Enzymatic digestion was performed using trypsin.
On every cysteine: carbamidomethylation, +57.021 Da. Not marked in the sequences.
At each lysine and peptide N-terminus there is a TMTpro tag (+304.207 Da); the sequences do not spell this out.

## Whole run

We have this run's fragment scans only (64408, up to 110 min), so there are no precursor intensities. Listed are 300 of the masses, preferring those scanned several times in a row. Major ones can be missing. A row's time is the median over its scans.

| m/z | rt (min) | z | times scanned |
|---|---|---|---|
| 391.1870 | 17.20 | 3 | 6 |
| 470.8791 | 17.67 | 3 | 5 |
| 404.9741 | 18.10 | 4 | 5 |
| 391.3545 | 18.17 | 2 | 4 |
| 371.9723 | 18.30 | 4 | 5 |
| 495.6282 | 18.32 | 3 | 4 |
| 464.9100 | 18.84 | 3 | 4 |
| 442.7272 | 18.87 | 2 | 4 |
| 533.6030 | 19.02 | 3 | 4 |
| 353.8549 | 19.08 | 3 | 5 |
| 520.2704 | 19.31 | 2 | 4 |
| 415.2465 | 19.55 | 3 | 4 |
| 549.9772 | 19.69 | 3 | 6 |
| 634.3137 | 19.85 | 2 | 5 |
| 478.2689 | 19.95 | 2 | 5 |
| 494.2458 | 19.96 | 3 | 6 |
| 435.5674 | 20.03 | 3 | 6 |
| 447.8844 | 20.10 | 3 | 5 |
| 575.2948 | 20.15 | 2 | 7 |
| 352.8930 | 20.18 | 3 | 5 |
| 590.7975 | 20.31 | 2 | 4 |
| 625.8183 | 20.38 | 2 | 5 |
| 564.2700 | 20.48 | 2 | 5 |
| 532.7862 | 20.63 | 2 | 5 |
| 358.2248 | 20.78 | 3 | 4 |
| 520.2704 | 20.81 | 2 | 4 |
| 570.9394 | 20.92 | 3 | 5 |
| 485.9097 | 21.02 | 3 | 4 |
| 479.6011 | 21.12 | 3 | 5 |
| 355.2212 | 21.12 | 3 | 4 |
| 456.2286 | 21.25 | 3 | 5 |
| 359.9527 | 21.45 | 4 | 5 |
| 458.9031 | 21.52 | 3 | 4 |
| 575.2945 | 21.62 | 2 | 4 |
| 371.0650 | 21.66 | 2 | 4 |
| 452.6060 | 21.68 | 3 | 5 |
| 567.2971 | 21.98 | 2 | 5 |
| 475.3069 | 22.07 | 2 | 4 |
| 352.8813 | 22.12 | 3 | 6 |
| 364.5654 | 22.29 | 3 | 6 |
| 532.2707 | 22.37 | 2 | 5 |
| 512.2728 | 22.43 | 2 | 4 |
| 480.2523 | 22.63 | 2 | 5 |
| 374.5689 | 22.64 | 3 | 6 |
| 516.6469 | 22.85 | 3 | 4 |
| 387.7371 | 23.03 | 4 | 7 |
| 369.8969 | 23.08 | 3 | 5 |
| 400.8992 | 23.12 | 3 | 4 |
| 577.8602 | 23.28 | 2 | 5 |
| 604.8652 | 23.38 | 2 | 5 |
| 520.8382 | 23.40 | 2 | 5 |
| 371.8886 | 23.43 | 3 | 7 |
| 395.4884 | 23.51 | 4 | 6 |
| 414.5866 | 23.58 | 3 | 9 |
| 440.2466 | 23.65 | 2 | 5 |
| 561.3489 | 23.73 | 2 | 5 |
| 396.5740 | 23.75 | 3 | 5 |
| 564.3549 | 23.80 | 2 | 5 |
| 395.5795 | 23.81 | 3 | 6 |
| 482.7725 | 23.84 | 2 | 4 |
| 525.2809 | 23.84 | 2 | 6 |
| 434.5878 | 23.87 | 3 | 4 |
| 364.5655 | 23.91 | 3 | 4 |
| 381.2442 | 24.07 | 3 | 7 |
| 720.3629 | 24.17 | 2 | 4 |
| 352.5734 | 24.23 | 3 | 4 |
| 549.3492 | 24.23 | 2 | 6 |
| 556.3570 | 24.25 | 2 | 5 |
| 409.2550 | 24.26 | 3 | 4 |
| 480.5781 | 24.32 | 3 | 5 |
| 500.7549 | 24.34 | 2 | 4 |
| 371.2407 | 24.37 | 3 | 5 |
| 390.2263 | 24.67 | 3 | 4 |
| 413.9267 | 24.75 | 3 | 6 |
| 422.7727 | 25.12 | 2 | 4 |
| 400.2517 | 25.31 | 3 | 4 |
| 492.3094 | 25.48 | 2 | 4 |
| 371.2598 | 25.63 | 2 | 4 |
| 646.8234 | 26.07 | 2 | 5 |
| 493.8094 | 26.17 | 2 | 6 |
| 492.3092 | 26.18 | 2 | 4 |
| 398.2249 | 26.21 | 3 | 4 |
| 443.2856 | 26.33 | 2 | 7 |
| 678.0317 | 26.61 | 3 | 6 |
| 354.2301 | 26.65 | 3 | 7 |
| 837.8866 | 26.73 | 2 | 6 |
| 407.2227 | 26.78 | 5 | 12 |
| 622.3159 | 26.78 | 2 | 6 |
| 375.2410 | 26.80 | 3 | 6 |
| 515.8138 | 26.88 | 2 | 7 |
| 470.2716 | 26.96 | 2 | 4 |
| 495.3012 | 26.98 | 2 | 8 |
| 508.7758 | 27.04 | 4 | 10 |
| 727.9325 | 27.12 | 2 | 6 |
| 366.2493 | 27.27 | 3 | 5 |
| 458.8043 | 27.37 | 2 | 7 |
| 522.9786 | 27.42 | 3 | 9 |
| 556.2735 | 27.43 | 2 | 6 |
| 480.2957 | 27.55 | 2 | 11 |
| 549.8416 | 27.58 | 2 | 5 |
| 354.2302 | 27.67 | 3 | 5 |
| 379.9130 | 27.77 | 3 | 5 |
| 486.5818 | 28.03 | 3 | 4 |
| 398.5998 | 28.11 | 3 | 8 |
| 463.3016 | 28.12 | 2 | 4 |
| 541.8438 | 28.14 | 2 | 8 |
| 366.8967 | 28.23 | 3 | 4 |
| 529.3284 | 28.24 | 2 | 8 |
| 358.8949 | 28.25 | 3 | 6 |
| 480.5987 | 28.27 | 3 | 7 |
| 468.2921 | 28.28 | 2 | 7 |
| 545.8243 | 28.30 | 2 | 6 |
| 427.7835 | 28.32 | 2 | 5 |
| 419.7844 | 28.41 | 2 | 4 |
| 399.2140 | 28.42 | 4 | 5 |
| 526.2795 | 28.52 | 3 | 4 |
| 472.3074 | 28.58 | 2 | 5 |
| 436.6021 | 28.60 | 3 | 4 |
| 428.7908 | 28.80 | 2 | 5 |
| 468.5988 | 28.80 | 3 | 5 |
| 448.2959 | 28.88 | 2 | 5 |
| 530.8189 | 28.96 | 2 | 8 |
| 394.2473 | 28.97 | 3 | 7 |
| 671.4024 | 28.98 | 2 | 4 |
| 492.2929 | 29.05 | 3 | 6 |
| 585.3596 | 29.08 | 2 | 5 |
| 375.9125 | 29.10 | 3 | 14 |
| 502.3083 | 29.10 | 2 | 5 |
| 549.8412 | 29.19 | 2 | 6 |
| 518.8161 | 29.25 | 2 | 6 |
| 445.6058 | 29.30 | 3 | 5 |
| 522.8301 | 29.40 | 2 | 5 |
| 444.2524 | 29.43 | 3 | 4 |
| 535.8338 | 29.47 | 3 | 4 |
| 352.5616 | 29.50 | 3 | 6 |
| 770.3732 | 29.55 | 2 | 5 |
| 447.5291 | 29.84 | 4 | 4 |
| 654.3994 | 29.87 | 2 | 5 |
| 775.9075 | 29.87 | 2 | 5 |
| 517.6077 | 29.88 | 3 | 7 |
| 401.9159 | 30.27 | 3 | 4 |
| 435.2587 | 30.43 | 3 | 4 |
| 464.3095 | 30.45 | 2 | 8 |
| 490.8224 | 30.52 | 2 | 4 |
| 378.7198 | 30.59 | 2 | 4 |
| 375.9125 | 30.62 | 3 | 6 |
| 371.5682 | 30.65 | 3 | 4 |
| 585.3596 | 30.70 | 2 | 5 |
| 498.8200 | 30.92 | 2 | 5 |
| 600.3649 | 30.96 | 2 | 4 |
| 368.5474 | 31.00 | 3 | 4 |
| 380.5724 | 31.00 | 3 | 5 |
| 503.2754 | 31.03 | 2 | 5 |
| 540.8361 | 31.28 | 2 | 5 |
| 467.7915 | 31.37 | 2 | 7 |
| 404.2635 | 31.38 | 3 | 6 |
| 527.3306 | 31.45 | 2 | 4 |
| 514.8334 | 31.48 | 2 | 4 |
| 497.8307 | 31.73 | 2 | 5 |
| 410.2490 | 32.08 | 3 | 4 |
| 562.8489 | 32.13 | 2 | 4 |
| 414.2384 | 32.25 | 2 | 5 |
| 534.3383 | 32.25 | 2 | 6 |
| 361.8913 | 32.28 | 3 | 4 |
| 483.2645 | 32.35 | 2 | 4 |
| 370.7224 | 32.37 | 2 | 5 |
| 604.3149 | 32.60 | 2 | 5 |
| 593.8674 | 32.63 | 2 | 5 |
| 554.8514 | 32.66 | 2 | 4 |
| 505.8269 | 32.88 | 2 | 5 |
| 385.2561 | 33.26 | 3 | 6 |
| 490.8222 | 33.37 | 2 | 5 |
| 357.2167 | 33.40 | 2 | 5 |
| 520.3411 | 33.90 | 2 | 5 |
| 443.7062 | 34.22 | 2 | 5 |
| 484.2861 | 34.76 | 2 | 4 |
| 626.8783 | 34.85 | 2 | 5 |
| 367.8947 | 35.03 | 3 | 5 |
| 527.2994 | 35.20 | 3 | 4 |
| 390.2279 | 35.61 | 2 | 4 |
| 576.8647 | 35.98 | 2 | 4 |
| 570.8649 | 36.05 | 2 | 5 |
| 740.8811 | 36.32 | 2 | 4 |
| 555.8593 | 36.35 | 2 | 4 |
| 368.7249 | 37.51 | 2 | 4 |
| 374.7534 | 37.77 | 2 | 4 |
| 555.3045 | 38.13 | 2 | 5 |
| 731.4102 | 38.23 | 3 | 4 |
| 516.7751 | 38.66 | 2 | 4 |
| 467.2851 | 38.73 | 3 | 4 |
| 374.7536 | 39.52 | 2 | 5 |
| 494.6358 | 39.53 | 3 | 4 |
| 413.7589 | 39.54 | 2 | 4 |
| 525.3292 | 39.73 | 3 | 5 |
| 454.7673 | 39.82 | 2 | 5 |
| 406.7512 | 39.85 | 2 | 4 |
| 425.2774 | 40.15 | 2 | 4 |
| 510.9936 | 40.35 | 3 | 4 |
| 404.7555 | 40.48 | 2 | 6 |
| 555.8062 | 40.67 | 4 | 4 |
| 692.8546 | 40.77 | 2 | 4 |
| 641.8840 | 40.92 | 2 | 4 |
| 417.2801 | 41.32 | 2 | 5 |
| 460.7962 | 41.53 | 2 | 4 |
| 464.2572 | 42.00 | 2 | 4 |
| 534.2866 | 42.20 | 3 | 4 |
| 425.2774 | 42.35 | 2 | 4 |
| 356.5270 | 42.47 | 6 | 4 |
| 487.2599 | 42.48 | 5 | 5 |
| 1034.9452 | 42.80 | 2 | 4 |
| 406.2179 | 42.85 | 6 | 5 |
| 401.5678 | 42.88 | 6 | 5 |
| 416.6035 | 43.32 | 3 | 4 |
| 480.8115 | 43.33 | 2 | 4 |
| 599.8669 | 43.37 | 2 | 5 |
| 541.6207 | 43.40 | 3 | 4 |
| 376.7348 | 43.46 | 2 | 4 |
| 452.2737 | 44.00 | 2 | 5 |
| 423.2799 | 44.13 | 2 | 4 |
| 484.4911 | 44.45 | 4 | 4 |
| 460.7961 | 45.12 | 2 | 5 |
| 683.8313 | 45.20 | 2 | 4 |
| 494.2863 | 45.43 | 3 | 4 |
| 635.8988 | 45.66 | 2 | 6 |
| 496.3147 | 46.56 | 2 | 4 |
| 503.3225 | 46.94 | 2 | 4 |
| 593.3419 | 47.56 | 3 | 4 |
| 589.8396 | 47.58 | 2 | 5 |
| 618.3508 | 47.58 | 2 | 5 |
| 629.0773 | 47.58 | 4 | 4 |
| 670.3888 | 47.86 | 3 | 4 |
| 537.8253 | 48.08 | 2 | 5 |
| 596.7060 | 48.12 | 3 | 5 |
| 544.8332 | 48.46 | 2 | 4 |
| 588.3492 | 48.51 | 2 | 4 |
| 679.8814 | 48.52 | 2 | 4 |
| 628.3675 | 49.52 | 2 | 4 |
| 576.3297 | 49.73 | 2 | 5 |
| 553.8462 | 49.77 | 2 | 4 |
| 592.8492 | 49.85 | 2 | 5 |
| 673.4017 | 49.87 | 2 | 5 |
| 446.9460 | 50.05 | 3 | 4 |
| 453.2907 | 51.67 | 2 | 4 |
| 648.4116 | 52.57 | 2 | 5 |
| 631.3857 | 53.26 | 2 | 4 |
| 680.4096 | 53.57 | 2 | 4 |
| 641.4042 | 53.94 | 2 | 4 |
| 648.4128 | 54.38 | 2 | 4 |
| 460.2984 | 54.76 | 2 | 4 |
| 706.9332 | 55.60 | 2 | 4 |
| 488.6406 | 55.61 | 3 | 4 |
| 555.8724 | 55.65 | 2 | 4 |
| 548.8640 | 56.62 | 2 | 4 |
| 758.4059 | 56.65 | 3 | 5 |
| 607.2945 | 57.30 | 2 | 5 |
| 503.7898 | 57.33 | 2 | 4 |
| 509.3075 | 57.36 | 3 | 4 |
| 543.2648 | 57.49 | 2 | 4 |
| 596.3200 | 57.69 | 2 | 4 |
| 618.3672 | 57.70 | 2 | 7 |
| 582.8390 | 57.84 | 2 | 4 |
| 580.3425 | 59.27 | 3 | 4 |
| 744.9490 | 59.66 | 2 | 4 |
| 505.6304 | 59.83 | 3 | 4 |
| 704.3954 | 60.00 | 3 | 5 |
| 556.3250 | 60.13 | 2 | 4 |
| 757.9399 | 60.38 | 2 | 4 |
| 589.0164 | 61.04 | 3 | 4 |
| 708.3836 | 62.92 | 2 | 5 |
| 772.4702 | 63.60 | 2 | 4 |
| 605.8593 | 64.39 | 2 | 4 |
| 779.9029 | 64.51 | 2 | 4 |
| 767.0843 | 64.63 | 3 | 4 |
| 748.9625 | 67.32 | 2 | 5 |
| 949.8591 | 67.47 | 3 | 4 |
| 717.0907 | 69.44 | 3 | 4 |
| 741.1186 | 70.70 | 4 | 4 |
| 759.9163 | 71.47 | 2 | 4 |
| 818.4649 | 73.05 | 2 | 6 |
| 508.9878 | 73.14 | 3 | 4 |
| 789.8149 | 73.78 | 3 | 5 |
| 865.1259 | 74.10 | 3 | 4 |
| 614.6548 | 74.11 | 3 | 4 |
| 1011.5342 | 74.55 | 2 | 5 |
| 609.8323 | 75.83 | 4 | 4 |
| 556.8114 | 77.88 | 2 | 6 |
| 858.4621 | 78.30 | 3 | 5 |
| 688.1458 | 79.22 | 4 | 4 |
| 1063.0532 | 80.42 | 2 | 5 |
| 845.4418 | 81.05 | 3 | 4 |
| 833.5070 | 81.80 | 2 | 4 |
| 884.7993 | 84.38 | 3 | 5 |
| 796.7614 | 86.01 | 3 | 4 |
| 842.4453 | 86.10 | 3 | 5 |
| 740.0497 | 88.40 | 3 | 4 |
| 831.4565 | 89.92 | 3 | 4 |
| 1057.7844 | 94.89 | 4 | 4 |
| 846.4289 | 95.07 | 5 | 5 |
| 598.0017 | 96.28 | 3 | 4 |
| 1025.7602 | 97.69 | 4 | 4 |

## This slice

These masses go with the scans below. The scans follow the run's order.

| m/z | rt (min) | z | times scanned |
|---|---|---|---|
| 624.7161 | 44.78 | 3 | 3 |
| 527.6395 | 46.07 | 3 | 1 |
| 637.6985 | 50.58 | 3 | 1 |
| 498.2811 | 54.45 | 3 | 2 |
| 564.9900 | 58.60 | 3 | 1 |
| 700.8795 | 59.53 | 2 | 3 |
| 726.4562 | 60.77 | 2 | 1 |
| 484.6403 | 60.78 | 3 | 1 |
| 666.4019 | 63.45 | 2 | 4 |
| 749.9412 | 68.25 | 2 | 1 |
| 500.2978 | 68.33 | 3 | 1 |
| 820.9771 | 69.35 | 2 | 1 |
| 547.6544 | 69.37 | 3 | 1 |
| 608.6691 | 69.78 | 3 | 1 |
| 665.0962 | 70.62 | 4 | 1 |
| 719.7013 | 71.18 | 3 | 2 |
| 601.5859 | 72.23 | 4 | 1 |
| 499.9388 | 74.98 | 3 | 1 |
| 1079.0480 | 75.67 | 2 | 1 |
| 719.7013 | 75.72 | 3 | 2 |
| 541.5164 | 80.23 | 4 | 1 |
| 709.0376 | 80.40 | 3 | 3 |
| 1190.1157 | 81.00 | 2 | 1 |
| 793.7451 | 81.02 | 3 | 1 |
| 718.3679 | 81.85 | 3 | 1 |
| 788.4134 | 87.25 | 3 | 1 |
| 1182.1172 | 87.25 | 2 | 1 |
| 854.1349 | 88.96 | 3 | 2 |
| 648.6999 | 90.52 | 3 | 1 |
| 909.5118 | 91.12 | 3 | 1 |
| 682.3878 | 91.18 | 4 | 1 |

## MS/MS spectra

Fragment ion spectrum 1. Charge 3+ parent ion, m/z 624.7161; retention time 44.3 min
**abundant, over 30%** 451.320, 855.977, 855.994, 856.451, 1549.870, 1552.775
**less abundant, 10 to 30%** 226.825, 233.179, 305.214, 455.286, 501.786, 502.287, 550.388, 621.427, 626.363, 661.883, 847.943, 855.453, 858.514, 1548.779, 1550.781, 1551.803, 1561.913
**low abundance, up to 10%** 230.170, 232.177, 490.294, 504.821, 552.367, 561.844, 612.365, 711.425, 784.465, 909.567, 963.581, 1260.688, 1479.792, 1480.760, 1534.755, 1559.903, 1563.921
Plausible peptides:
1. GKDVNEAVK, probability 99%
Fragment assignments: 305.214 -> tag ion; 451.320 -> y1; 455.286 -> b3++; 504.821 -> b4++; 550.388 -> y2; 561.844 -> b5++; 621.427 -> y3; 626.363 -> b6++; 661.883 -> b7++; 909.567 -> b3; 963.581 -> y6

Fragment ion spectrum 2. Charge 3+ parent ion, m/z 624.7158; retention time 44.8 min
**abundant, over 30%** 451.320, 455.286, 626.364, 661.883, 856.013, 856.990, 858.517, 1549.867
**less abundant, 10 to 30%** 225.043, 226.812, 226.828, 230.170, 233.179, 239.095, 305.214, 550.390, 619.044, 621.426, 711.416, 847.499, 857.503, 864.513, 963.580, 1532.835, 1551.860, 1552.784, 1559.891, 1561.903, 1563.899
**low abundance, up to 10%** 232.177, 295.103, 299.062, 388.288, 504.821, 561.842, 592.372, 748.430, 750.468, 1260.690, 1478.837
Same precursor as scan 1 and at about the same time. Shared peaks include that scan's b4++, b5++, b6++, b7++, y1, y2, y3 and y6.
Plausible peptides:
1. GKDVNEAVK, probability 99%
Fragment assignments: 305.214 -> tag ion; 451.320 -> y1; 455.286 -> b3++; 504.821 -> b4++; 550.390 -> y2; 561.842 -> b5++; 619.044 -> p-NH3+++; 621.426 -> y3; 626.364 -> b6++; 661.883 -> b7++; 711.416 -> b8++; 750.468 -> y4; 864.513 -> y5; 963.580 -> y6

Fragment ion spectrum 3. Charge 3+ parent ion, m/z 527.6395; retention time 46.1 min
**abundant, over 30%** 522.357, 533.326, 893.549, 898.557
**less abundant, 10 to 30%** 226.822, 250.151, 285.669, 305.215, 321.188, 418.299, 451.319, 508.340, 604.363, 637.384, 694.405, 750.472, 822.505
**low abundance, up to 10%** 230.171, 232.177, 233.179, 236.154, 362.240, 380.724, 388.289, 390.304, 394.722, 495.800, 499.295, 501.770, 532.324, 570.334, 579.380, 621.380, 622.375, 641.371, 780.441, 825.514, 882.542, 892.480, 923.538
Plausible peptides:
1. GHAAFVDAGK, probability 99%
Fragment assignments: 250.151 -> b2++; 285.669 -> b3++; 305.215 -> tag ion; 321.188 -> b4++; 362.240 -> b1; 394.722 -> b5++; 451.319 -> y1; 499.295 -> b2; 501.770 -> b7++; 508.340 -> y2; 570.334 -> b3; 579.380 -> y3; 641.371 -> b4; 694.405 -> y4

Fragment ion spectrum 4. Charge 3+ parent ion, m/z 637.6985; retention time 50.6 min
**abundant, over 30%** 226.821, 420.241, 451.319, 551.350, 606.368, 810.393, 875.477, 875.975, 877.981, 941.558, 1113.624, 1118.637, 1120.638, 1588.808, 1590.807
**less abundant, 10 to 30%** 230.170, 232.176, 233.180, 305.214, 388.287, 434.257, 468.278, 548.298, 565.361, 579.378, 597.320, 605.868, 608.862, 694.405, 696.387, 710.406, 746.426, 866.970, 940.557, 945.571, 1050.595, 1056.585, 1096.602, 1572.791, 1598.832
Plausible peptides:
1. DQFN(deam)SMKK, probability 99%
Fragment assignments: 305.214 -> tag ion; 420.241 -> b1; 451.319 -> y1; 548.298 -> b2; 551.350 -> y4++; 608.862 -> y5++; 746.426 -> y7++; 810.393 -> b4

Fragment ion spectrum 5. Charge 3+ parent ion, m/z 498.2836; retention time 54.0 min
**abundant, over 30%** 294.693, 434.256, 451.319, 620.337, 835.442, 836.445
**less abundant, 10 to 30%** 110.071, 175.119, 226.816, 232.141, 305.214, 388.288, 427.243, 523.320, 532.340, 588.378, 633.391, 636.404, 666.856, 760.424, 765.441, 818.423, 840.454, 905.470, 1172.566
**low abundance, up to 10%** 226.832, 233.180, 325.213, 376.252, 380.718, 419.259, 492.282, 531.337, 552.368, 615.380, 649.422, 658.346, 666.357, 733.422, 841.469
Plausible peptides:
1. EWLGDHK, probability 99%
Fragment assignments: 110.071 -> immonium H; 294.693 -> y2++; 305.214 -> tag ion; 380.718 -> y4++; 434.256 -> b1; 451.319 -> y1; 492.282 -> p-H2O+++; 588.378 -> y2; 620.337 -> b2; 733.422 -> b3; 760.424 -> y4; 905.470 -> b5

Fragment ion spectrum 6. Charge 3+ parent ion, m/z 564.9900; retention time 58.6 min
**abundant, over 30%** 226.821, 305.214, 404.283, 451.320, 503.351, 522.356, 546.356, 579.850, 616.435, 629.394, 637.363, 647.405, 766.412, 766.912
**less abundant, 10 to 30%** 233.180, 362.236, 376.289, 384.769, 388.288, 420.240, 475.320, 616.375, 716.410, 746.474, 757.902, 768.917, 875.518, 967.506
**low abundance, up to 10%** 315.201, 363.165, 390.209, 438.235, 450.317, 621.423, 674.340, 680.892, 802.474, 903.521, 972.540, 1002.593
Plausible peptides:
1. DDRVTSVLIGASR, probability 99%
Fragment assignments: 305.214 -> tag ion; 390.209 -> y4; 420.240 -> b1; 579.850 -> y11++; 616.375 -> y6; 637.363 -> y12++; 674.340 -> b3-NH3; 680.892 -> b10++; 716.410 -> b11++; 802.474 -> y8; 903.521 -> y9; 1002.593 -> y10

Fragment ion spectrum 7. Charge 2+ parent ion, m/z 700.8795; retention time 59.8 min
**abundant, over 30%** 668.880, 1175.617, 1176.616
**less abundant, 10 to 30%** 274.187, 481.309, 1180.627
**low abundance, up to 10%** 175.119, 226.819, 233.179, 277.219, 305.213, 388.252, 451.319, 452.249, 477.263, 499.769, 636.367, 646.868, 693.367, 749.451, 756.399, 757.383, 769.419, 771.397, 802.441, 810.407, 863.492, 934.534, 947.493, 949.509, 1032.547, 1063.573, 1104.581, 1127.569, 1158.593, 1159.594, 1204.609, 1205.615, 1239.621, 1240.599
Plausible peptides:
1. M(ox)FTINAEVR, probability 90%
Fragment assignments: 175.119 -> y1; 274.187 -> y2; 305.213 -> tag ion; 452.249 -> b1; 636.367 -> b3-CH4SO; 668.880 -> p-CH4SO++; 749.451 -> b4-CH4SO; 802.441 -> y7; 863.492 -> b5-CH4SO; 934.534 -> b6-CH4SO; 949.509 -> y8; 1063.573 -> b7-CH4SO; 1127.569 -> b7

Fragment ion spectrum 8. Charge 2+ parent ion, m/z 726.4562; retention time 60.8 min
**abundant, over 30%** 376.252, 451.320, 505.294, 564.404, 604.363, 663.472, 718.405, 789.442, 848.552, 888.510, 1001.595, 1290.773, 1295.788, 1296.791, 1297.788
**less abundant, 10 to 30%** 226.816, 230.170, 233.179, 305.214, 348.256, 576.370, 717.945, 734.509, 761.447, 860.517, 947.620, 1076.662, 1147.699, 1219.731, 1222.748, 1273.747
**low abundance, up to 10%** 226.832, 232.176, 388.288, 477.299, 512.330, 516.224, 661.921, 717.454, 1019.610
Plausible peptides:
1. AEVNAVLK, probability 99%
Fragment assignments: 305.214 -> tag ion; 348.256 -> a1; 376.252 -> b1; 451.320 -> y1; 477.299 -> a2; 505.294 -> b2; 564.404 -> y2; 576.370 -> a3; 604.363 -> b3; 663.472 -> y3; 717.454 -> p-H2O++; 717.945 -> p-NH3++; 718.405 -> b4; 734.509 -> y4; 761.447 -> a5; 789.442 -> b5; 848.552 -> y5; 860.517 -> a6; 888.510 -> b6; 947.620 -> y6; 1001.595 -> b7; 1076.662 -> y7

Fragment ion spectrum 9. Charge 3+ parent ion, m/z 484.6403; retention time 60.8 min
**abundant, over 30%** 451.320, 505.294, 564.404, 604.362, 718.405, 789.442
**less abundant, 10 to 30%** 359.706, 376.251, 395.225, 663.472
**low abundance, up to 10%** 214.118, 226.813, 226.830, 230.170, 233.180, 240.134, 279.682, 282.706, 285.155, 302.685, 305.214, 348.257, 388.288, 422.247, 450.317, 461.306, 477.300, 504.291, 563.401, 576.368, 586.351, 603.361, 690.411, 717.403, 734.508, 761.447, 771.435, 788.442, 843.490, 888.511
Same neutral mass as scan 8, at another charge and at about the same time. Shared peaks include that scan's b3, b4, b5, b6, y1, y2, y3 and y4.
Plausible peptides:
1. AEVNAVLK, probability 99%
Fragment assignments: 214.118 -> VN internal; 282.706 -> y2++; 285.155 -> VNA internal; 305.214 -> tag ion; 348.257 -> a1; 376.251 -> b1; 451.320 -> y1; 477.300 -> a2; 505.294 -> b2; 564.404 -> y2; 576.368 -> a3; 586.351 -> b3-H2O; 604.362 -> b3; 663.472 -> y3; 690.411 -> a4; 718.405 -> b4; 734.508 -> y4; 761.447 -> a5; 771.435 -> b5-H2O; 789.442 -> b5; 888.511 -> b6

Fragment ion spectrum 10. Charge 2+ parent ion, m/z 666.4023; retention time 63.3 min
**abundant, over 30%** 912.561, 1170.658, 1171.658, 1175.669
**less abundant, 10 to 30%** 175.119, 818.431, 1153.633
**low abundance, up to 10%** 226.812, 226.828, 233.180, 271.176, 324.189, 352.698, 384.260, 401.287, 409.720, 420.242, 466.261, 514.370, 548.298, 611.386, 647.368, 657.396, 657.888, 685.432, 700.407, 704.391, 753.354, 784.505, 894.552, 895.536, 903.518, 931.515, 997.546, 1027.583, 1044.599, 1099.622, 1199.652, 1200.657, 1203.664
Plausible peptides:
1. DQVGNILIR, probability 99%
Fragment assignments: 175.119 -> y1; 271.176 -> y2-NH3; 384.260 -> y3-NH3; 401.287 -> y3; 420.242 -> b1; 514.370 -> y4; 548.298 -> b2; 611.386 -> y5-NH3; 647.368 -> b3; 657.396 -> p-H2O++; 657.888 -> p-NH3++; 685.432 -> y6; 704.391 -> b4; 784.505 -> y7; 818.431 -> b5; 895.536 -> y8-NH3; 903.518 -> a6; 912.561 -> y8; 931.515 -> b6; 1044.599 -> b7

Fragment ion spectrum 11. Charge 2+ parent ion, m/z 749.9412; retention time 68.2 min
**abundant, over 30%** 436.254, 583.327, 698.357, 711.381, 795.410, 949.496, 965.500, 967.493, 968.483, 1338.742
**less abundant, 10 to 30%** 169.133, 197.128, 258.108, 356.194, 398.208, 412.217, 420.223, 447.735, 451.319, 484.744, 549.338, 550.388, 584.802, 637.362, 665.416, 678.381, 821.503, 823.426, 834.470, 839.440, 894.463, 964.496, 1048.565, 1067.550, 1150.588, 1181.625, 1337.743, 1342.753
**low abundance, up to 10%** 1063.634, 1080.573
Plausible peptides:
1. MLEGVDVK, probability 99%
Fragment assignments: 436.254 -> b1; 451.319 -> y1; 549.338 -> b2; 550.388 -> y2; 665.416 -> y3; 678.381 -> b3; 821.503 -> y5; 834.470 -> b5; 949.496 -> b6; 1048.565 -> b7; 1063.634 -> y7

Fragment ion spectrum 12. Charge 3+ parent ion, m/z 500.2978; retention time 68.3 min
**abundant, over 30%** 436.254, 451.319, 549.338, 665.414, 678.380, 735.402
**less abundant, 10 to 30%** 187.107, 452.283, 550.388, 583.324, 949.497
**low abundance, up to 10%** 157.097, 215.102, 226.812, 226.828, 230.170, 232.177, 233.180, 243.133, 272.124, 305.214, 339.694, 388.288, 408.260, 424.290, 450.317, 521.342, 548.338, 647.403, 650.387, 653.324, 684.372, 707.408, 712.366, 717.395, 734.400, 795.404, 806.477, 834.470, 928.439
Same neutral mass as scan 11, at another charge and at about the same time. Recurring here: that scan's b1, b2, b3, b5, b6, y1, y2 and y3.
Plausible peptides:
1. MLEGVDVK, probability 99%
Fragment assignments: 157.097 -> GV internal; 187.107 -> VD-CO internal; 215.102 -> VD internal; 243.133 -> LE internal; 272.124 -> GVD internal; 305.214 -> tag ion; 408.260 -> a1; 436.254 -> b1; 451.319 -> y1; 521.342 -> a2; 549.338 -> b2; 550.388 -> y2; 647.403 -> y3-H2O; 650.387 -> a3; 665.414 -> y3; 678.380 -> b3; 707.408 -> a4; 717.395 -> b4-H2O; 735.402 -> b4; 806.477 -> a5; 834.470 -> b5; 949.497 -> b6

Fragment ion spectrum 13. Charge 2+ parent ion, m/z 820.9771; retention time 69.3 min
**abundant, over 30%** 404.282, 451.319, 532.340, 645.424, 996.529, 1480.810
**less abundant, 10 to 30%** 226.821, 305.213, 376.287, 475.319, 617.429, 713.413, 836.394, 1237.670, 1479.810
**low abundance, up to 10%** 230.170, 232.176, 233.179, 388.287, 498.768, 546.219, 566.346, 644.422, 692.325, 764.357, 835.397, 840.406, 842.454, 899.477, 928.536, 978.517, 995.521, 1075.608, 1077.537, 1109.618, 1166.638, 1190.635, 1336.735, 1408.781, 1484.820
Plausible peptides:
1. VAGIPGEFDK, probability 99%
Fragment assignments: 305.213 -> tag ion; 376.287 -> a1; 404.282 -> b1; 451.319 -> y1; 475.319 -> b2; 498.768 -> y6++; 532.340 -> b3; 546.219 -> PGEFD internal; 566.346 -> y2; 617.429 -> a4; 645.424 -> b4; 713.413 -> y3; 842.454 -> y4; 899.477 -> y5; 928.536 -> b7; 978.517 -> y6-H2O; 996.529 -> y6; 1075.608 -> b8; 1109.618 -> y7; 1166.638 -> y8; 1190.635 -> b9; 1237.670 -> y9

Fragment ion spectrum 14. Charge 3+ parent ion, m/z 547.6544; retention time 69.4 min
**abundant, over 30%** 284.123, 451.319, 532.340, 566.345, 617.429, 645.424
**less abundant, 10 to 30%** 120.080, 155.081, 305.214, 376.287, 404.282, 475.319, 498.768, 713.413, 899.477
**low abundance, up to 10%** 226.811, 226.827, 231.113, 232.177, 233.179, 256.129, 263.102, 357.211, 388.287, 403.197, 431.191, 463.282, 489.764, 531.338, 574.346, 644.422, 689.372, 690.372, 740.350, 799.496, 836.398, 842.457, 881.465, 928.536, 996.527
The same neutral mass as scan 13, in a different charge state and at about the same time. Shared peaks include scan 13's b7, y1, y2, y3, y4, y5, y6 and y6++.
Plausible peptides:
1. VAGIPGEFDK, probability 99%
Fragment assignments: 120.080 -> immonium F; 155.081 -> PG internal; 263.102 -> FD internal; 284.123 -> PGE internal; 305.214 -> tag ion; 357.211 -> y3++; 376.287 -> a1; 404.282 -> b1; 431.191 -> PGEF internal; 451.319 -> y1; 475.319 -> b2; 489.764 -> y6-H2O++; 498.768 -> y6++; 532.340 -> b3; 566.345 -> y2; 617.429 -> a4; 645.424 -> b4; 713.413 -> y3; 799.496 -> b6; 842.457 -> y4; 881.465 -> y5-H2O; 899.477 -> y5; 928.536 -> b7; 996.527 -> y6

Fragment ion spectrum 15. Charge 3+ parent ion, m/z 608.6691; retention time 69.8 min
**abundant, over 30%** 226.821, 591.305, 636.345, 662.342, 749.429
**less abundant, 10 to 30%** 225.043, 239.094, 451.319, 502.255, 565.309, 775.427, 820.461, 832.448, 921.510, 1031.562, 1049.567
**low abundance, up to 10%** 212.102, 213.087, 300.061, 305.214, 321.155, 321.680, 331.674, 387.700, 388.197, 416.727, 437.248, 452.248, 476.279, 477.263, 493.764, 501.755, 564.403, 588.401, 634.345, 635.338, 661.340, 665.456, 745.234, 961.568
Plausible peptides:
1. GN(deam)NALGATALAQVYR, probability 50%
2. GNN(deam)ALGATALAQVYR, probability 50%
These differ only in where the modification sits.
Fragment assignments, assuming the first: 305.214 -> tag ion; 321.155 -> y2-NH3; 437.248 -> y3; 477.263 -> b2; 565.309 -> y4; 591.305 -> b3; 634.345 -> a4; 636.345 -> y5; 662.342 -> b4; 749.429 -> y6; 775.427 -> b5; 820.461 -> y7; 832.448 -> b6; 921.510 -> y8; 1031.562 -> y10-H2O; 1049.567 -> y10

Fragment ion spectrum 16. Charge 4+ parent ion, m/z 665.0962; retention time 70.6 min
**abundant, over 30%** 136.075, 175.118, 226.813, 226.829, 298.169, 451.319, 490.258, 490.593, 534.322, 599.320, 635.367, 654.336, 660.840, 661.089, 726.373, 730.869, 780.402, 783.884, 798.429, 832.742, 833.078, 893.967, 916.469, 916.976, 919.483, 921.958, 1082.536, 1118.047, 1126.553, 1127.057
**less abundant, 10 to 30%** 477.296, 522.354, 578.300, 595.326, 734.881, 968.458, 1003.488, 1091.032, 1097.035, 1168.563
Plausible peptides:
1. TAGTYYLDRDVINFETYRR, probability 99%
Fragment assignments: 136.075 -> immonium Y; 175.118 -> y1; 298.169 -> y4++; 477.296 -> b2; 490.258 -> y11+++; 490.593 -> y11+++ iso1; 534.322 -> b3; 578.300 -> y4-NH3; 595.326 -> y4; 599.320 -> y9++; 635.367 -> b4; 660.840 -> p-NH3++++; 661.089 -> p-NH3++++ iso1; 726.373 -> y11-NH3++; 730.869 -> b10++; 734.881 -> y11++; 780.402 -> b11++; 783.884 -> y12-NH3++; 798.429 -> b5; 893.967 -> b13++; 921.958 -> y14-NH3++; 968.458 -> y7-NH3; 1003.488 -> y15-NH3++; 1082.536 -> b16++; 1091.032 -> y17++; 1118.047 -> y18-NH3++; 1126.553 -> y18++; 1127.057 -> y18++ iso1

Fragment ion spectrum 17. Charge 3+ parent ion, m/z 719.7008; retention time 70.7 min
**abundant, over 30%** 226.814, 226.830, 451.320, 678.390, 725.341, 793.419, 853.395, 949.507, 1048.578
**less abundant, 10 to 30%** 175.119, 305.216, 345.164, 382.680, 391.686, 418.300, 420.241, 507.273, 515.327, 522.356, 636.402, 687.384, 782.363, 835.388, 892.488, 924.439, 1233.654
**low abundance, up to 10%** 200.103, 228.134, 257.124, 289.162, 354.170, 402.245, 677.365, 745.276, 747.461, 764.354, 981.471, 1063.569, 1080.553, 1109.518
Plausible peptides:
1. DSW(diox)GAAGQVGVDYLINR, probability 90%
Fragment assignments: 175.119 -> y1; 200.103 -> GAA internal; 228.134 -> QV internal; 257.124 -> AGQ internal; 289.162 -> y2; 305.216 -> tag ion; 402.245 -> y3; 420.241 -> b1; 507.273 -> b2; 515.327 -> y4; 678.390 -> y5; 725.341 -> b3; 764.354 -> b4-H2O; 782.363 -> b4; 793.419 -> y6; 835.388 -> b5-H2O; 853.395 -> b5; 892.488 -> y7; 924.439 -> b6; 949.507 -> y8; 1048.578 -> y9; 1109.518 -> b8; 1233.654 -> y11

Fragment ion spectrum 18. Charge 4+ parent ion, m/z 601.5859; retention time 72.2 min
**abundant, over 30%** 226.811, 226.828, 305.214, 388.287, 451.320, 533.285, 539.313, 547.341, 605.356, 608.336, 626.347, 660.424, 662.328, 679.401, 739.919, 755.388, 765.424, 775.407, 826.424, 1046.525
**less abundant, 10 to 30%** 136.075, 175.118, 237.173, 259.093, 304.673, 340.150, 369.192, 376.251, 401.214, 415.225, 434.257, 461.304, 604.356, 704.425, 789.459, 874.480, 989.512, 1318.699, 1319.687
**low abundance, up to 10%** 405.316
Plausible peptides:
1. AYSEAVKGDVLEMNIR, probability 99%
Fragment assignments: 136.075 -> immonium Y; 175.118 -> y1; 305.214 -> tag ion; 376.251 -> b1; 533.285 -> y4; 539.313 -> b2; 605.356 -> KGD internal; 608.336 -> b3-H2O; 626.347 -> b3; 662.328 -> y5; 679.401 -> b7++; 704.425 -> VKGD internal; 739.919 -> y10++; 755.388 -> b4; 765.424 -> b9++; 775.407 -> y6; 789.459 -> y11++; 826.424 -> b5; 874.480 -> y7; 989.512 -> y8; 1046.525 -> y9

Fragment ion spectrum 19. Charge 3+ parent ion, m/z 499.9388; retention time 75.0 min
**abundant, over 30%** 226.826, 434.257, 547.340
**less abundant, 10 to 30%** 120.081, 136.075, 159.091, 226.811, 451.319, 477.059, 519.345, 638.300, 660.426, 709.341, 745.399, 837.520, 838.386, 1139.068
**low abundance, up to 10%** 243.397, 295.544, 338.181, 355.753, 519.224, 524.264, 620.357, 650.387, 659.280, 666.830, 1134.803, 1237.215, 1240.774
Plausible peptides:
1. ELLEANWYR, probability 99%
Fragment assignments: 136.075 -> immonium Y; 159.091 -> immonium W; 338.181 -> y2; 434.257 -> b1; 519.345 -> a2; 524.264 -> y3; 547.340 -> b2; 638.300 -> y4; 660.426 -> b3; 709.341 -> y5; 838.386 -> y6

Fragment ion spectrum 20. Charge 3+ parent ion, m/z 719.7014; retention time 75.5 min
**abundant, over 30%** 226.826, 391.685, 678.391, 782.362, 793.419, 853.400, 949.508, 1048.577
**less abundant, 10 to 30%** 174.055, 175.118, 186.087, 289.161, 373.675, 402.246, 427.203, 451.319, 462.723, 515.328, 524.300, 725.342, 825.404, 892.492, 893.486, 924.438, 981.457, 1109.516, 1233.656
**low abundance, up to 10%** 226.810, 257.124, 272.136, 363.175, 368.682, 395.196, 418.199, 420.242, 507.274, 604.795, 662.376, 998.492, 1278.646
The same precursor as scan 17, but 5 min later. Shared peaks include scan 17's y3, y4, y5, y6, y7, y8, y9 and y11.
Plausible peptides:
1. DSW(diox)GAAGQVGVDYLINR, probability 90%
Fragment assignments: 175.118 -> y1; 186.087 -> GQ internal; 257.124 -> AGQ internal; 272.136 -> y2-NH3; 289.161 -> y2; 402.246 -> y3; 420.242 -> b1; 507.274 -> b2; 515.328 -> y4; 678.391 -> y5; 725.342 -> b3; 782.362 -> b4; 793.419 -> y6; 825.404 -> a5; 853.400 -> b5; 892.492 -> y7; 924.438 -> b6; 949.508 -> y8; 981.457 -> b7; 1048.577 -> y9; 1109.516 -> b8; 1233.656 -> y11

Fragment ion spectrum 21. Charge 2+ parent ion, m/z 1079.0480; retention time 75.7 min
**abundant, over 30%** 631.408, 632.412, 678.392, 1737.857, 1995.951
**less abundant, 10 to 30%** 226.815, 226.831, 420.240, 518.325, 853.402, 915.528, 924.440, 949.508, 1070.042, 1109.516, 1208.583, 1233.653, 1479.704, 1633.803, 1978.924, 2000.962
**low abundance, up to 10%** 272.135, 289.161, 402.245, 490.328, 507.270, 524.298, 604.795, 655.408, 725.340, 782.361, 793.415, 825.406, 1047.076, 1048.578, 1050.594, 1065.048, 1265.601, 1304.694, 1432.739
The same neutral mass as scan 17, at another charge, but 5 min later. Recurring here: scan 17's b8, y2, y3, y5, y6, y8, y9 and y11.
Plausible peptides:
1. DSW(diox)GAAGQVGVDYLINR, probability 90%
Fragment assignments: 272.135 -> y2-NH3; 289.161 -> y2; 402.245 -> y3; 420.240 -> b1; 507.270 -> b2; 678.392 -> y5; 725.340 -> b3; 782.361 -> b4; 793.415 -> y6; 825.406 -> a5; 853.402 -> b5; 924.440 -> b6; 949.508 -> y8; 1048.578 -> y9; 1070.042 -> p-H2O++; 1109.516 -> b8; 1208.583 -> b9; 1233.653 -> y11; 1265.601 -> b10; 1304.694 -> y12; 1432.739 -> y14; 1479.704 -> b12; 1633.803 -> y15-NH3; 1737.857 -> y16

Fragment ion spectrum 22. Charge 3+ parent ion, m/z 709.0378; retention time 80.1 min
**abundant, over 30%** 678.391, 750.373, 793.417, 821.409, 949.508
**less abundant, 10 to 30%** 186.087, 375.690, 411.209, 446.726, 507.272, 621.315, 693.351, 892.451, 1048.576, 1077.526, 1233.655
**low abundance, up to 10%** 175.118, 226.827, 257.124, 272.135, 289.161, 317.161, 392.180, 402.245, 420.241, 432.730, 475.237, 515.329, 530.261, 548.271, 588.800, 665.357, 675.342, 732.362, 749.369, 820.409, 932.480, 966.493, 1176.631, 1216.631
Relative to scan 17, the neutral mass is about 31.99 Da lighter. Shared peaks include scan 17's y2, y3, y4, y5, y6, y8, y9 and y11. Shifted by that mass: that scan's b3 to 693.351, b4 to 750.373, b5 to 821.409, b6 to 892.451, b8 to 1077.526.
Plausible peptides:
1. DSWGAAGQVGVDYLINR, probability 99%
Fragment assignments: 175.118 -> y1; 186.087 -> GQ internal; 257.124 -> AGQ internal; 272.135 -> y2-NH3; 289.161 -> y2; 392.180 -> DYL internal; 402.245 -> y3; 420.241 -> b1; 507.272 -> b2; 515.329 -> y4; 665.357 -> a3; 675.342 -> b3-H2O; 678.391 -> y5; 693.351 -> b3; 732.362 -> b4-H2O; 750.373 -> b4; 793.417 -> y6; 821.409 -> b5; 892.451 -> b6; 932.480 -> y8-NH3; 949.508 -> y8; 1048.576 -> y9; 1077.526 -> b8; 1176.631 -> y10; 1216.631 -> y11-NH3; 1233.655 -> y11

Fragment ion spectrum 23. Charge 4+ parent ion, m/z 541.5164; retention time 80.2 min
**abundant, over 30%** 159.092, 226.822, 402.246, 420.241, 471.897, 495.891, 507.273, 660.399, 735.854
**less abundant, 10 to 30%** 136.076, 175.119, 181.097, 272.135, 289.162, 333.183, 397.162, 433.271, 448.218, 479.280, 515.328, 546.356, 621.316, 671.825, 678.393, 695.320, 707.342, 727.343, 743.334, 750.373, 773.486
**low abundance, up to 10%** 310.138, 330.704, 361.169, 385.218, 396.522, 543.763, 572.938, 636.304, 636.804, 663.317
Compared with scan 22, this peptide measures about 37.94 Da heavier. The peaks in common include scan 22's b1, b2, b4, y1, y2, y3, y4 and y5.
Plausible peptides:
1. DSWGAAGQVGVDYLINR with a calcium ion in place of two protons (+37.947 Da) (unlocalised), probability 90%
Fragment assignments: 136.076 -> immonium Y; 159.092 -> immonium W; 175.119 -> y1; 272.135 -> y2-NH3; 289.162 -> y2; 385.218 -> y3-NH3; 402.246 -> y3; 420.241 -> b1; 479.280 -> a2; 507.273 -> b2; 515.328 -> y4; 543.763 -> y9++; 636.304 -> y11++; 636.804 -> y11++ iso1; 663.317 -> y12-NH3++; 671.825 -> y12++; 678.393 -> y5; 707.342 -> y13++; 727.343 -> y14-NH3++; 735.854 -> y14++; 750.373 -> b4

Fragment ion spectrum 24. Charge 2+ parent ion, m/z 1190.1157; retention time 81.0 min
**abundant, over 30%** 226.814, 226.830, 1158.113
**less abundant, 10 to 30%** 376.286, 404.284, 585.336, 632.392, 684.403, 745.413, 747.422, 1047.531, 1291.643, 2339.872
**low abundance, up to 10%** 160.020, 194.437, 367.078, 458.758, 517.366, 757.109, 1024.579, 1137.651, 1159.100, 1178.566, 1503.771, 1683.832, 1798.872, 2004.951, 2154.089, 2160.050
Plausible peptides:
1. VIDDEGNMLGVM(ox)TVPEALR, probability 98%
Fragment assignments: 376.286 -> a1; 404.284 -> b1; 517.366 -> b2; 585.336 -> y5; 632.392 -> b3; 684.403 -> y6; 747.422 -> b4; 1024.579 -> y10-CH4SO; 1047.531 -> b7; 1158.113 -> p-CH4SO++; 1178.566 -> b8; 1291.643 -> b9; 1503.771 -> y14; 1683.832 -> y16-CH4SO; 1798.872 -> y17-CH4SO

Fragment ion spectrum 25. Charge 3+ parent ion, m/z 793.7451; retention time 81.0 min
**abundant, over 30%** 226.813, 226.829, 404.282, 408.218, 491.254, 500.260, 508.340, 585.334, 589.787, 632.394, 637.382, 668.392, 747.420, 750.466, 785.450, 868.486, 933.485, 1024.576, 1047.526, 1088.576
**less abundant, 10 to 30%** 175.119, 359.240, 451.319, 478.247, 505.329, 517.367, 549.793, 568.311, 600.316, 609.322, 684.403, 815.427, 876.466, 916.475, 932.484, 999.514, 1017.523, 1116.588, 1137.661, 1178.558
The same neutral mass as scan 24, in a different charge state and at about the same time. Recurring here: that scan's b1, b2, b3, b4, b7, b8, y5 and y6.
Plausible peptides:
1. VIDDEGNMLGVM(ox)TVPEALR, probability 99%
Fragment assignments: 175.119 -> y1; 359.240 -> y3; 404.282 -> b1; 517.367 -> b2; 568.311 -> y5-NH3; 585.334 -> y5; 632.394 -> b3; 684.403 -> y6; 747.420 -> b4; 785.450 -> y7; 868.486 -> y8-CH4SO; 876.466 -> b5; 932.484 -> y8; 933.485 -> b6; 1024.576 -> y10-CH4SO; 1047.526 -> b7; 1088.576 -> y10; 1137.661 -> y11-CH4SO; 1178.558 -> b8
Likely co-fragmented peptide: SLYM(ox)TTVTADNILEGK/3 at m/z 794.10, with 451.319 -> y1; 505.329 -> b2; 508.340 -> y2; 637.382 -> y3; 668.392 -> b3; 750.466 -> y4; 815.427 -> b4; 916.475 -> b5; 1017.523 -> b6; 1116.588 -> b7

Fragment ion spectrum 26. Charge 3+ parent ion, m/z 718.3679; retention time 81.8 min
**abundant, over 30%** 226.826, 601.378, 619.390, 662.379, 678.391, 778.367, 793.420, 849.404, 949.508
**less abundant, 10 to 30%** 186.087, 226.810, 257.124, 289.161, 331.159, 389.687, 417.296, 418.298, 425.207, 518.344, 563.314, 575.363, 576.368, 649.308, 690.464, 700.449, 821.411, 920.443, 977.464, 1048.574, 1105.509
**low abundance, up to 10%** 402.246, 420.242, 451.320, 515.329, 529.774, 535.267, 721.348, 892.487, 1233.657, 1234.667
Against scan 22, the neutral mass is about 27.99 Da heavier. Shared peaks include that scan's y2, y3, y4, y5, y6, y8, y9 and y11. Moved by the same mass: scan 22's b2 to 535.267, b3 to 721.348, b4 to 778.367, b5 to 849.404, b6 to 920.443.
Plausible peptides:
1. DS(fo)WGAAGQVGVDYLINR, probability 90%
Fragment assignments: 186.087 -> GQ internal; 257.124 -> AGQ internal; 289.161 -> y2; 402.246 -> y3; 420.242 -> b1; 515.329 -> y4; 535.267 -> b2; 678.391 -> y5; 721.348 -> b3; 778.367 -> b4; 793.420 -> y6; 821.411 -> a5; 849.404 -> b5; 892.487 -> y7; 920.443 -> b6; 949.508 -> y8; 977.464 -> b7; 1048.574 -> y9; 1233.657 -> y11; 1234.667 -> y11 iso1

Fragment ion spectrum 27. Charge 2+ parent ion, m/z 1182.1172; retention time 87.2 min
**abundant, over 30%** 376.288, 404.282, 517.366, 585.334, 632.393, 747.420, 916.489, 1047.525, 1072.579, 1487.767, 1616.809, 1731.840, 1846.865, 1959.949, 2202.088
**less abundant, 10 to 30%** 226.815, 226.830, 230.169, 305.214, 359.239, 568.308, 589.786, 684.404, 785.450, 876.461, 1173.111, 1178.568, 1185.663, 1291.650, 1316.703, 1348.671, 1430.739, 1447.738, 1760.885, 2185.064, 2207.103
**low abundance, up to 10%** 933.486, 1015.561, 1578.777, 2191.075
Relative to scan 25, the neutral mass is about 15.99 Da lighter. Recurring here: that scan's b5, b6, b7, b8, y3, y5, y6 and y7. Moved by the same mass: scan 25's y8 to 916.489, y10 to 1072.579.
Plausible peptides:
1. VIDDEGNMLGVMTVPEALR, probability 99%
Fragment assignments: 305.214 -> tag ion; 359.239 -> y3; 376.288 -> a1; 404.282 -> b1; 517.366 -> b2; 568.308 -> y5-NH3; 585.334 -> y5; 632.393 -> b3; 684.404 -> y6; 747.420 -> b4; 785.450 -> y7; 876.461 -> b5; 916.489 -> y8; 933.486 -> b6; 1015.561 -> y9; 1047.525 -> b7; 1072.579 -> y10; 1173.111 -> p-H2O++; 1178.568 -> b8; 1185.663 -> y11; 1291.650 -> b9; 1316.703 -> y12; 1348.671 -> b10; 1430.739 -> y13; 1447.738 -> b11; 1487.767 -> y14; 1578.777 -> b12; 1616.809 -> y15; 1731.840 -> y16; 1760.885 -> b14-H2O; 1846.865 -> y17; 1959.949 -> y18

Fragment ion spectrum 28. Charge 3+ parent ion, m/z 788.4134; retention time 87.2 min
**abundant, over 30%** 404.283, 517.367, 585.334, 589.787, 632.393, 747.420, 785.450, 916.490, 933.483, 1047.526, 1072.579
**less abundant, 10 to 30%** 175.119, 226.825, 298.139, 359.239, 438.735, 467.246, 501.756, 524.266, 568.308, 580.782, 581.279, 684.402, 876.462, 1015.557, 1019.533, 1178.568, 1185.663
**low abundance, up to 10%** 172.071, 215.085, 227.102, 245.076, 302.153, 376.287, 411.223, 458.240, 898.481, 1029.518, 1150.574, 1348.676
The same neutral mass as scan 27, in a different charge state and at about the same time. The peaks in common include that scan's y3, y5, y6, y7, y8, y9, y10 and y11.
Plausible peptides:
1. VIDDEGNMLGVMTVPEALR, probability 99%
Fragment assignments: 172.071 -> GN internal; 175.119 -> y1; 227.102 -> PE internal; 245.076 -> DE internal; 298.139 -> PEA internal; 302.153 -> MLG internal; 359.239 -> y3; 376.287 -> a1; 404.283 -> b1; 411.223 -> PEAL internal; 517.367 -> b2; 568.308 -> y5-NH3; 585.334 -> y5; 632.393 -> b3; 684.402 -> y6; 747.420 -> b4; 785.450 -> y7; 876.462 -> b5; 898.481 -> y8-H2O; 916.490 -> y8; 933.483 -> b6; 1015.557 -> y9; 1019.533 -> a7; 1029.518 -> b7-H2O; 1047.526 -> b7; 1072.579 -> y10; 1150.574 -> a8; 1178.568 -> b8; 1185.663 -> y11; 1348.676 -> b10

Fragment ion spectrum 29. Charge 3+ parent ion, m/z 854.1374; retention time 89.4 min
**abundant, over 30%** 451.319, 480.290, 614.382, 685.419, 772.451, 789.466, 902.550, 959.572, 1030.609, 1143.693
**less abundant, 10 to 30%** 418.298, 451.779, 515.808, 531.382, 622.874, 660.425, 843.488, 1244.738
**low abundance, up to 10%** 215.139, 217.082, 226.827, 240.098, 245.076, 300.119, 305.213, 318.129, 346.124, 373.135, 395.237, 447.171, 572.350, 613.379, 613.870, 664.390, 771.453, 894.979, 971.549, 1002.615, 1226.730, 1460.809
Plausible peptides:
1. LLEELGAITTDEQASAYK, probability 99%
Fragment assignments: 215.139 -> IT internal; 217.082 -> TD internal; 245.076 -> DE internal; 300.119 -> TTD-H2O internal; 305.213 -> tag ion; 318.129 -> TTD internal; 346.124 -> TDE internal; 373.135 -> DEQ internal; 418.298 -> b1; 447.171 -> TTDE internal; 451.319 -> y1; 531.382 -> b2; 614.382 -> y2; 660.425 -> b3; 685.419 -> y3; 771.453 -> b4-H2O; 772.451 -> y4; 789.466 -> b4; 843.488 -> y5; 902.550 -> b5; 959.572 -> b6; 971.549 -> y6; 1002.615 -> a7; 1030.609 -> b7; 1143.693 -> b8; 1226.730 -> b9-H2O; 1244.738 -> b9; 1460.809 -> b11

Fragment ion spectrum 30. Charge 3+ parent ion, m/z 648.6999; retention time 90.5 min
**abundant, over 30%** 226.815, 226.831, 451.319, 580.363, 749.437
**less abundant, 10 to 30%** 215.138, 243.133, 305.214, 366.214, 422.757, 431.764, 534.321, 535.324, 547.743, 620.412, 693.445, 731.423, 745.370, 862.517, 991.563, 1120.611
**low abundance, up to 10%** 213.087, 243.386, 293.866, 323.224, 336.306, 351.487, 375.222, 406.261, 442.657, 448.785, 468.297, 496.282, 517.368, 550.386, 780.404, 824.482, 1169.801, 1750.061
Plausible peptides:
1. TLETLEEMLEK, probability 99%
Fragment assignments: 215.138 -> TL internal; 243.133 -> LE internal; 305.214 -> tag ion; 406.261 -> b1; 451.319 -> y1; 580.363 -> y2; 693.445 -> y3; 731.423 -> b4-H2O; 749.437 -> b4; 824.482 -> y4; 862.517 -> b5; 991.563 -> b6; 1120.611 -> b7

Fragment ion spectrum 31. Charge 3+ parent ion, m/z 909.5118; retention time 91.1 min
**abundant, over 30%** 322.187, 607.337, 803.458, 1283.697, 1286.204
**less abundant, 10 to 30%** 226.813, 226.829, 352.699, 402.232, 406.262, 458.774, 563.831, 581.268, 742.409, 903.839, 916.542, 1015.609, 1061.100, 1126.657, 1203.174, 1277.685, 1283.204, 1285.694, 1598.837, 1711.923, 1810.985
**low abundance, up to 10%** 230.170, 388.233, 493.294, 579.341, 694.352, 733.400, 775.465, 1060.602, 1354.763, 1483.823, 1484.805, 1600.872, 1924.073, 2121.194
Plausible peptides:
1. TSNPVIVLDEIDKLGSDFR, probability 99%
Fragment assignments: 322.187 -> y2; 406.262 -> b1; 493.294 -> b2; 563.831 -> y7++; 579.341 -> a3; 581.268 -> y5; 607.337 -> b3; 694.352 -> y6; 733.400 -> y10-H2O++; 742.409 -> y10++; 775.465 -> a5; 803.458 -> b5; 903.839 -> p-NH3+++; 916.542 -> b6; 1015.609 -> b7; 1060.602 -> y16++; 1061.100 -> y16++ iso1; 1126.657 -> y7; 1203.174 -> b17++; 1354.763 -> y9; 1598.837 -> y11; 1600.872 -> b12; 1711.923 -> y12; 1810.985 -> y13; 1924.073 -> y14

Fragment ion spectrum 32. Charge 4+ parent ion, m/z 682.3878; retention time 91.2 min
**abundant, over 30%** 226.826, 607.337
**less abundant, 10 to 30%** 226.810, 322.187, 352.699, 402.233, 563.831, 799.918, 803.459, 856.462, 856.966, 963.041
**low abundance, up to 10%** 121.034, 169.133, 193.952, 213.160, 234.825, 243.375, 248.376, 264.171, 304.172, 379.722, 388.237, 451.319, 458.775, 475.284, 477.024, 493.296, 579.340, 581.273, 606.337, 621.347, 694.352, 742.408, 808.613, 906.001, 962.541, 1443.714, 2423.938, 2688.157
The same neutral mass as scan 31, in a different charge state and at about the same time. The peaks in common include that scan's b2, b3, b5, y2, y5, y6, y7++ and y10++.
Plausible peptides:
1. TSNPVIVLDEIDKLGSDFR, probability 99%
Fragment assignments: 213.160 -> VI internal; 322.187 -> y2; 475.284 -> b2-H2O; 493.296 -> b2; 563.831 -> y7++; 579.340 -> a3; 581.273 -> y5; 607.337 -> b3; 621.347 -> y8++; 694.352 -> y6; 742.408 -> y10++; 799.918 -> y11++; 803.459 -> b5; 856.462 -> y12++; 856.966 -> y12++ iso1; 906.001 -> y13++; 962.541 -> y14++; 963.041 -> y14++ iso1

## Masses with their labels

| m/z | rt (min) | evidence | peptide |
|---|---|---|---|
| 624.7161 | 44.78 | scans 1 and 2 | GKDVNEAVK |
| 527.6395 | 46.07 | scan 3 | GHAAFVDAGK |
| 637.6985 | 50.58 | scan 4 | DQFN(deam)SMKK |
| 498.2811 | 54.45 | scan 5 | EWLGDHK |
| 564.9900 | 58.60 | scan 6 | DDRVTSVLIGASR |
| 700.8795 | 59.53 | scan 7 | M(ox)FTINAEVR |
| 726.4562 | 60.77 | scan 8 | AEVNAVLK |
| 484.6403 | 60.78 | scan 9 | AEVNAVLK |
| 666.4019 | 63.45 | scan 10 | DQVGNILIR |
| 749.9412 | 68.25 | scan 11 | MLEGVDVK |
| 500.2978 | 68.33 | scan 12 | MLEGVDVK |
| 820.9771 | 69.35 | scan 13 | VAGIPGEFDK |
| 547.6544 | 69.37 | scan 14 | VAGIPGEFDK |
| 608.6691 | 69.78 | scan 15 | GN(deam)NALGATALAQVYR (site uncertain) |
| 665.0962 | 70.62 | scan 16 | TAGTYYLDRDVINFETYRR |
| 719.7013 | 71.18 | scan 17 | DSW(diox)GAAGQVGVDYLINR |
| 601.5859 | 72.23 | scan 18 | AYSEAVKGDVLEMNIR |
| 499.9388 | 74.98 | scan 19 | ELLEANWYR |
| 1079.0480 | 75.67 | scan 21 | DSW(diox)GAAGQVGVDYLINR |
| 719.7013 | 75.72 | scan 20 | DSW(diox)GAAGQVGVDYLINR |
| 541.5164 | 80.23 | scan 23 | DSWGAAGQVGVDYLINR and a calcium ion in place of two protons (+37.947 Da), position not fixed by the fragments |
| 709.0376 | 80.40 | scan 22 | DSWGAAGQVGVDYLINR |
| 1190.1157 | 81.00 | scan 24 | VIDDEGNMLGVM(ox)TVPEALR |
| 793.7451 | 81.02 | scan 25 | VIDDEGNMLGVM(ox)TVPEALR |
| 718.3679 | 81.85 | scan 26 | DS(fo)WGAAGQVGVDYLINR |
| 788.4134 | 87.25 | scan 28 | VIDDEGNMLGVMTVPEALR |
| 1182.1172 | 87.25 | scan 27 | VIDDEGNMLGVMTVPEALR |
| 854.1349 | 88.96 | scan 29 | LLEELGAITTDEQASAYK |
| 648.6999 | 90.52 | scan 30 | TLETLEEMLEK |
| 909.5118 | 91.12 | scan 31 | TSNPVIVLDEIDKLGSDFR |
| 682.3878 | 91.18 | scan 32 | TSNPVIVLDEIDKLGSDFR |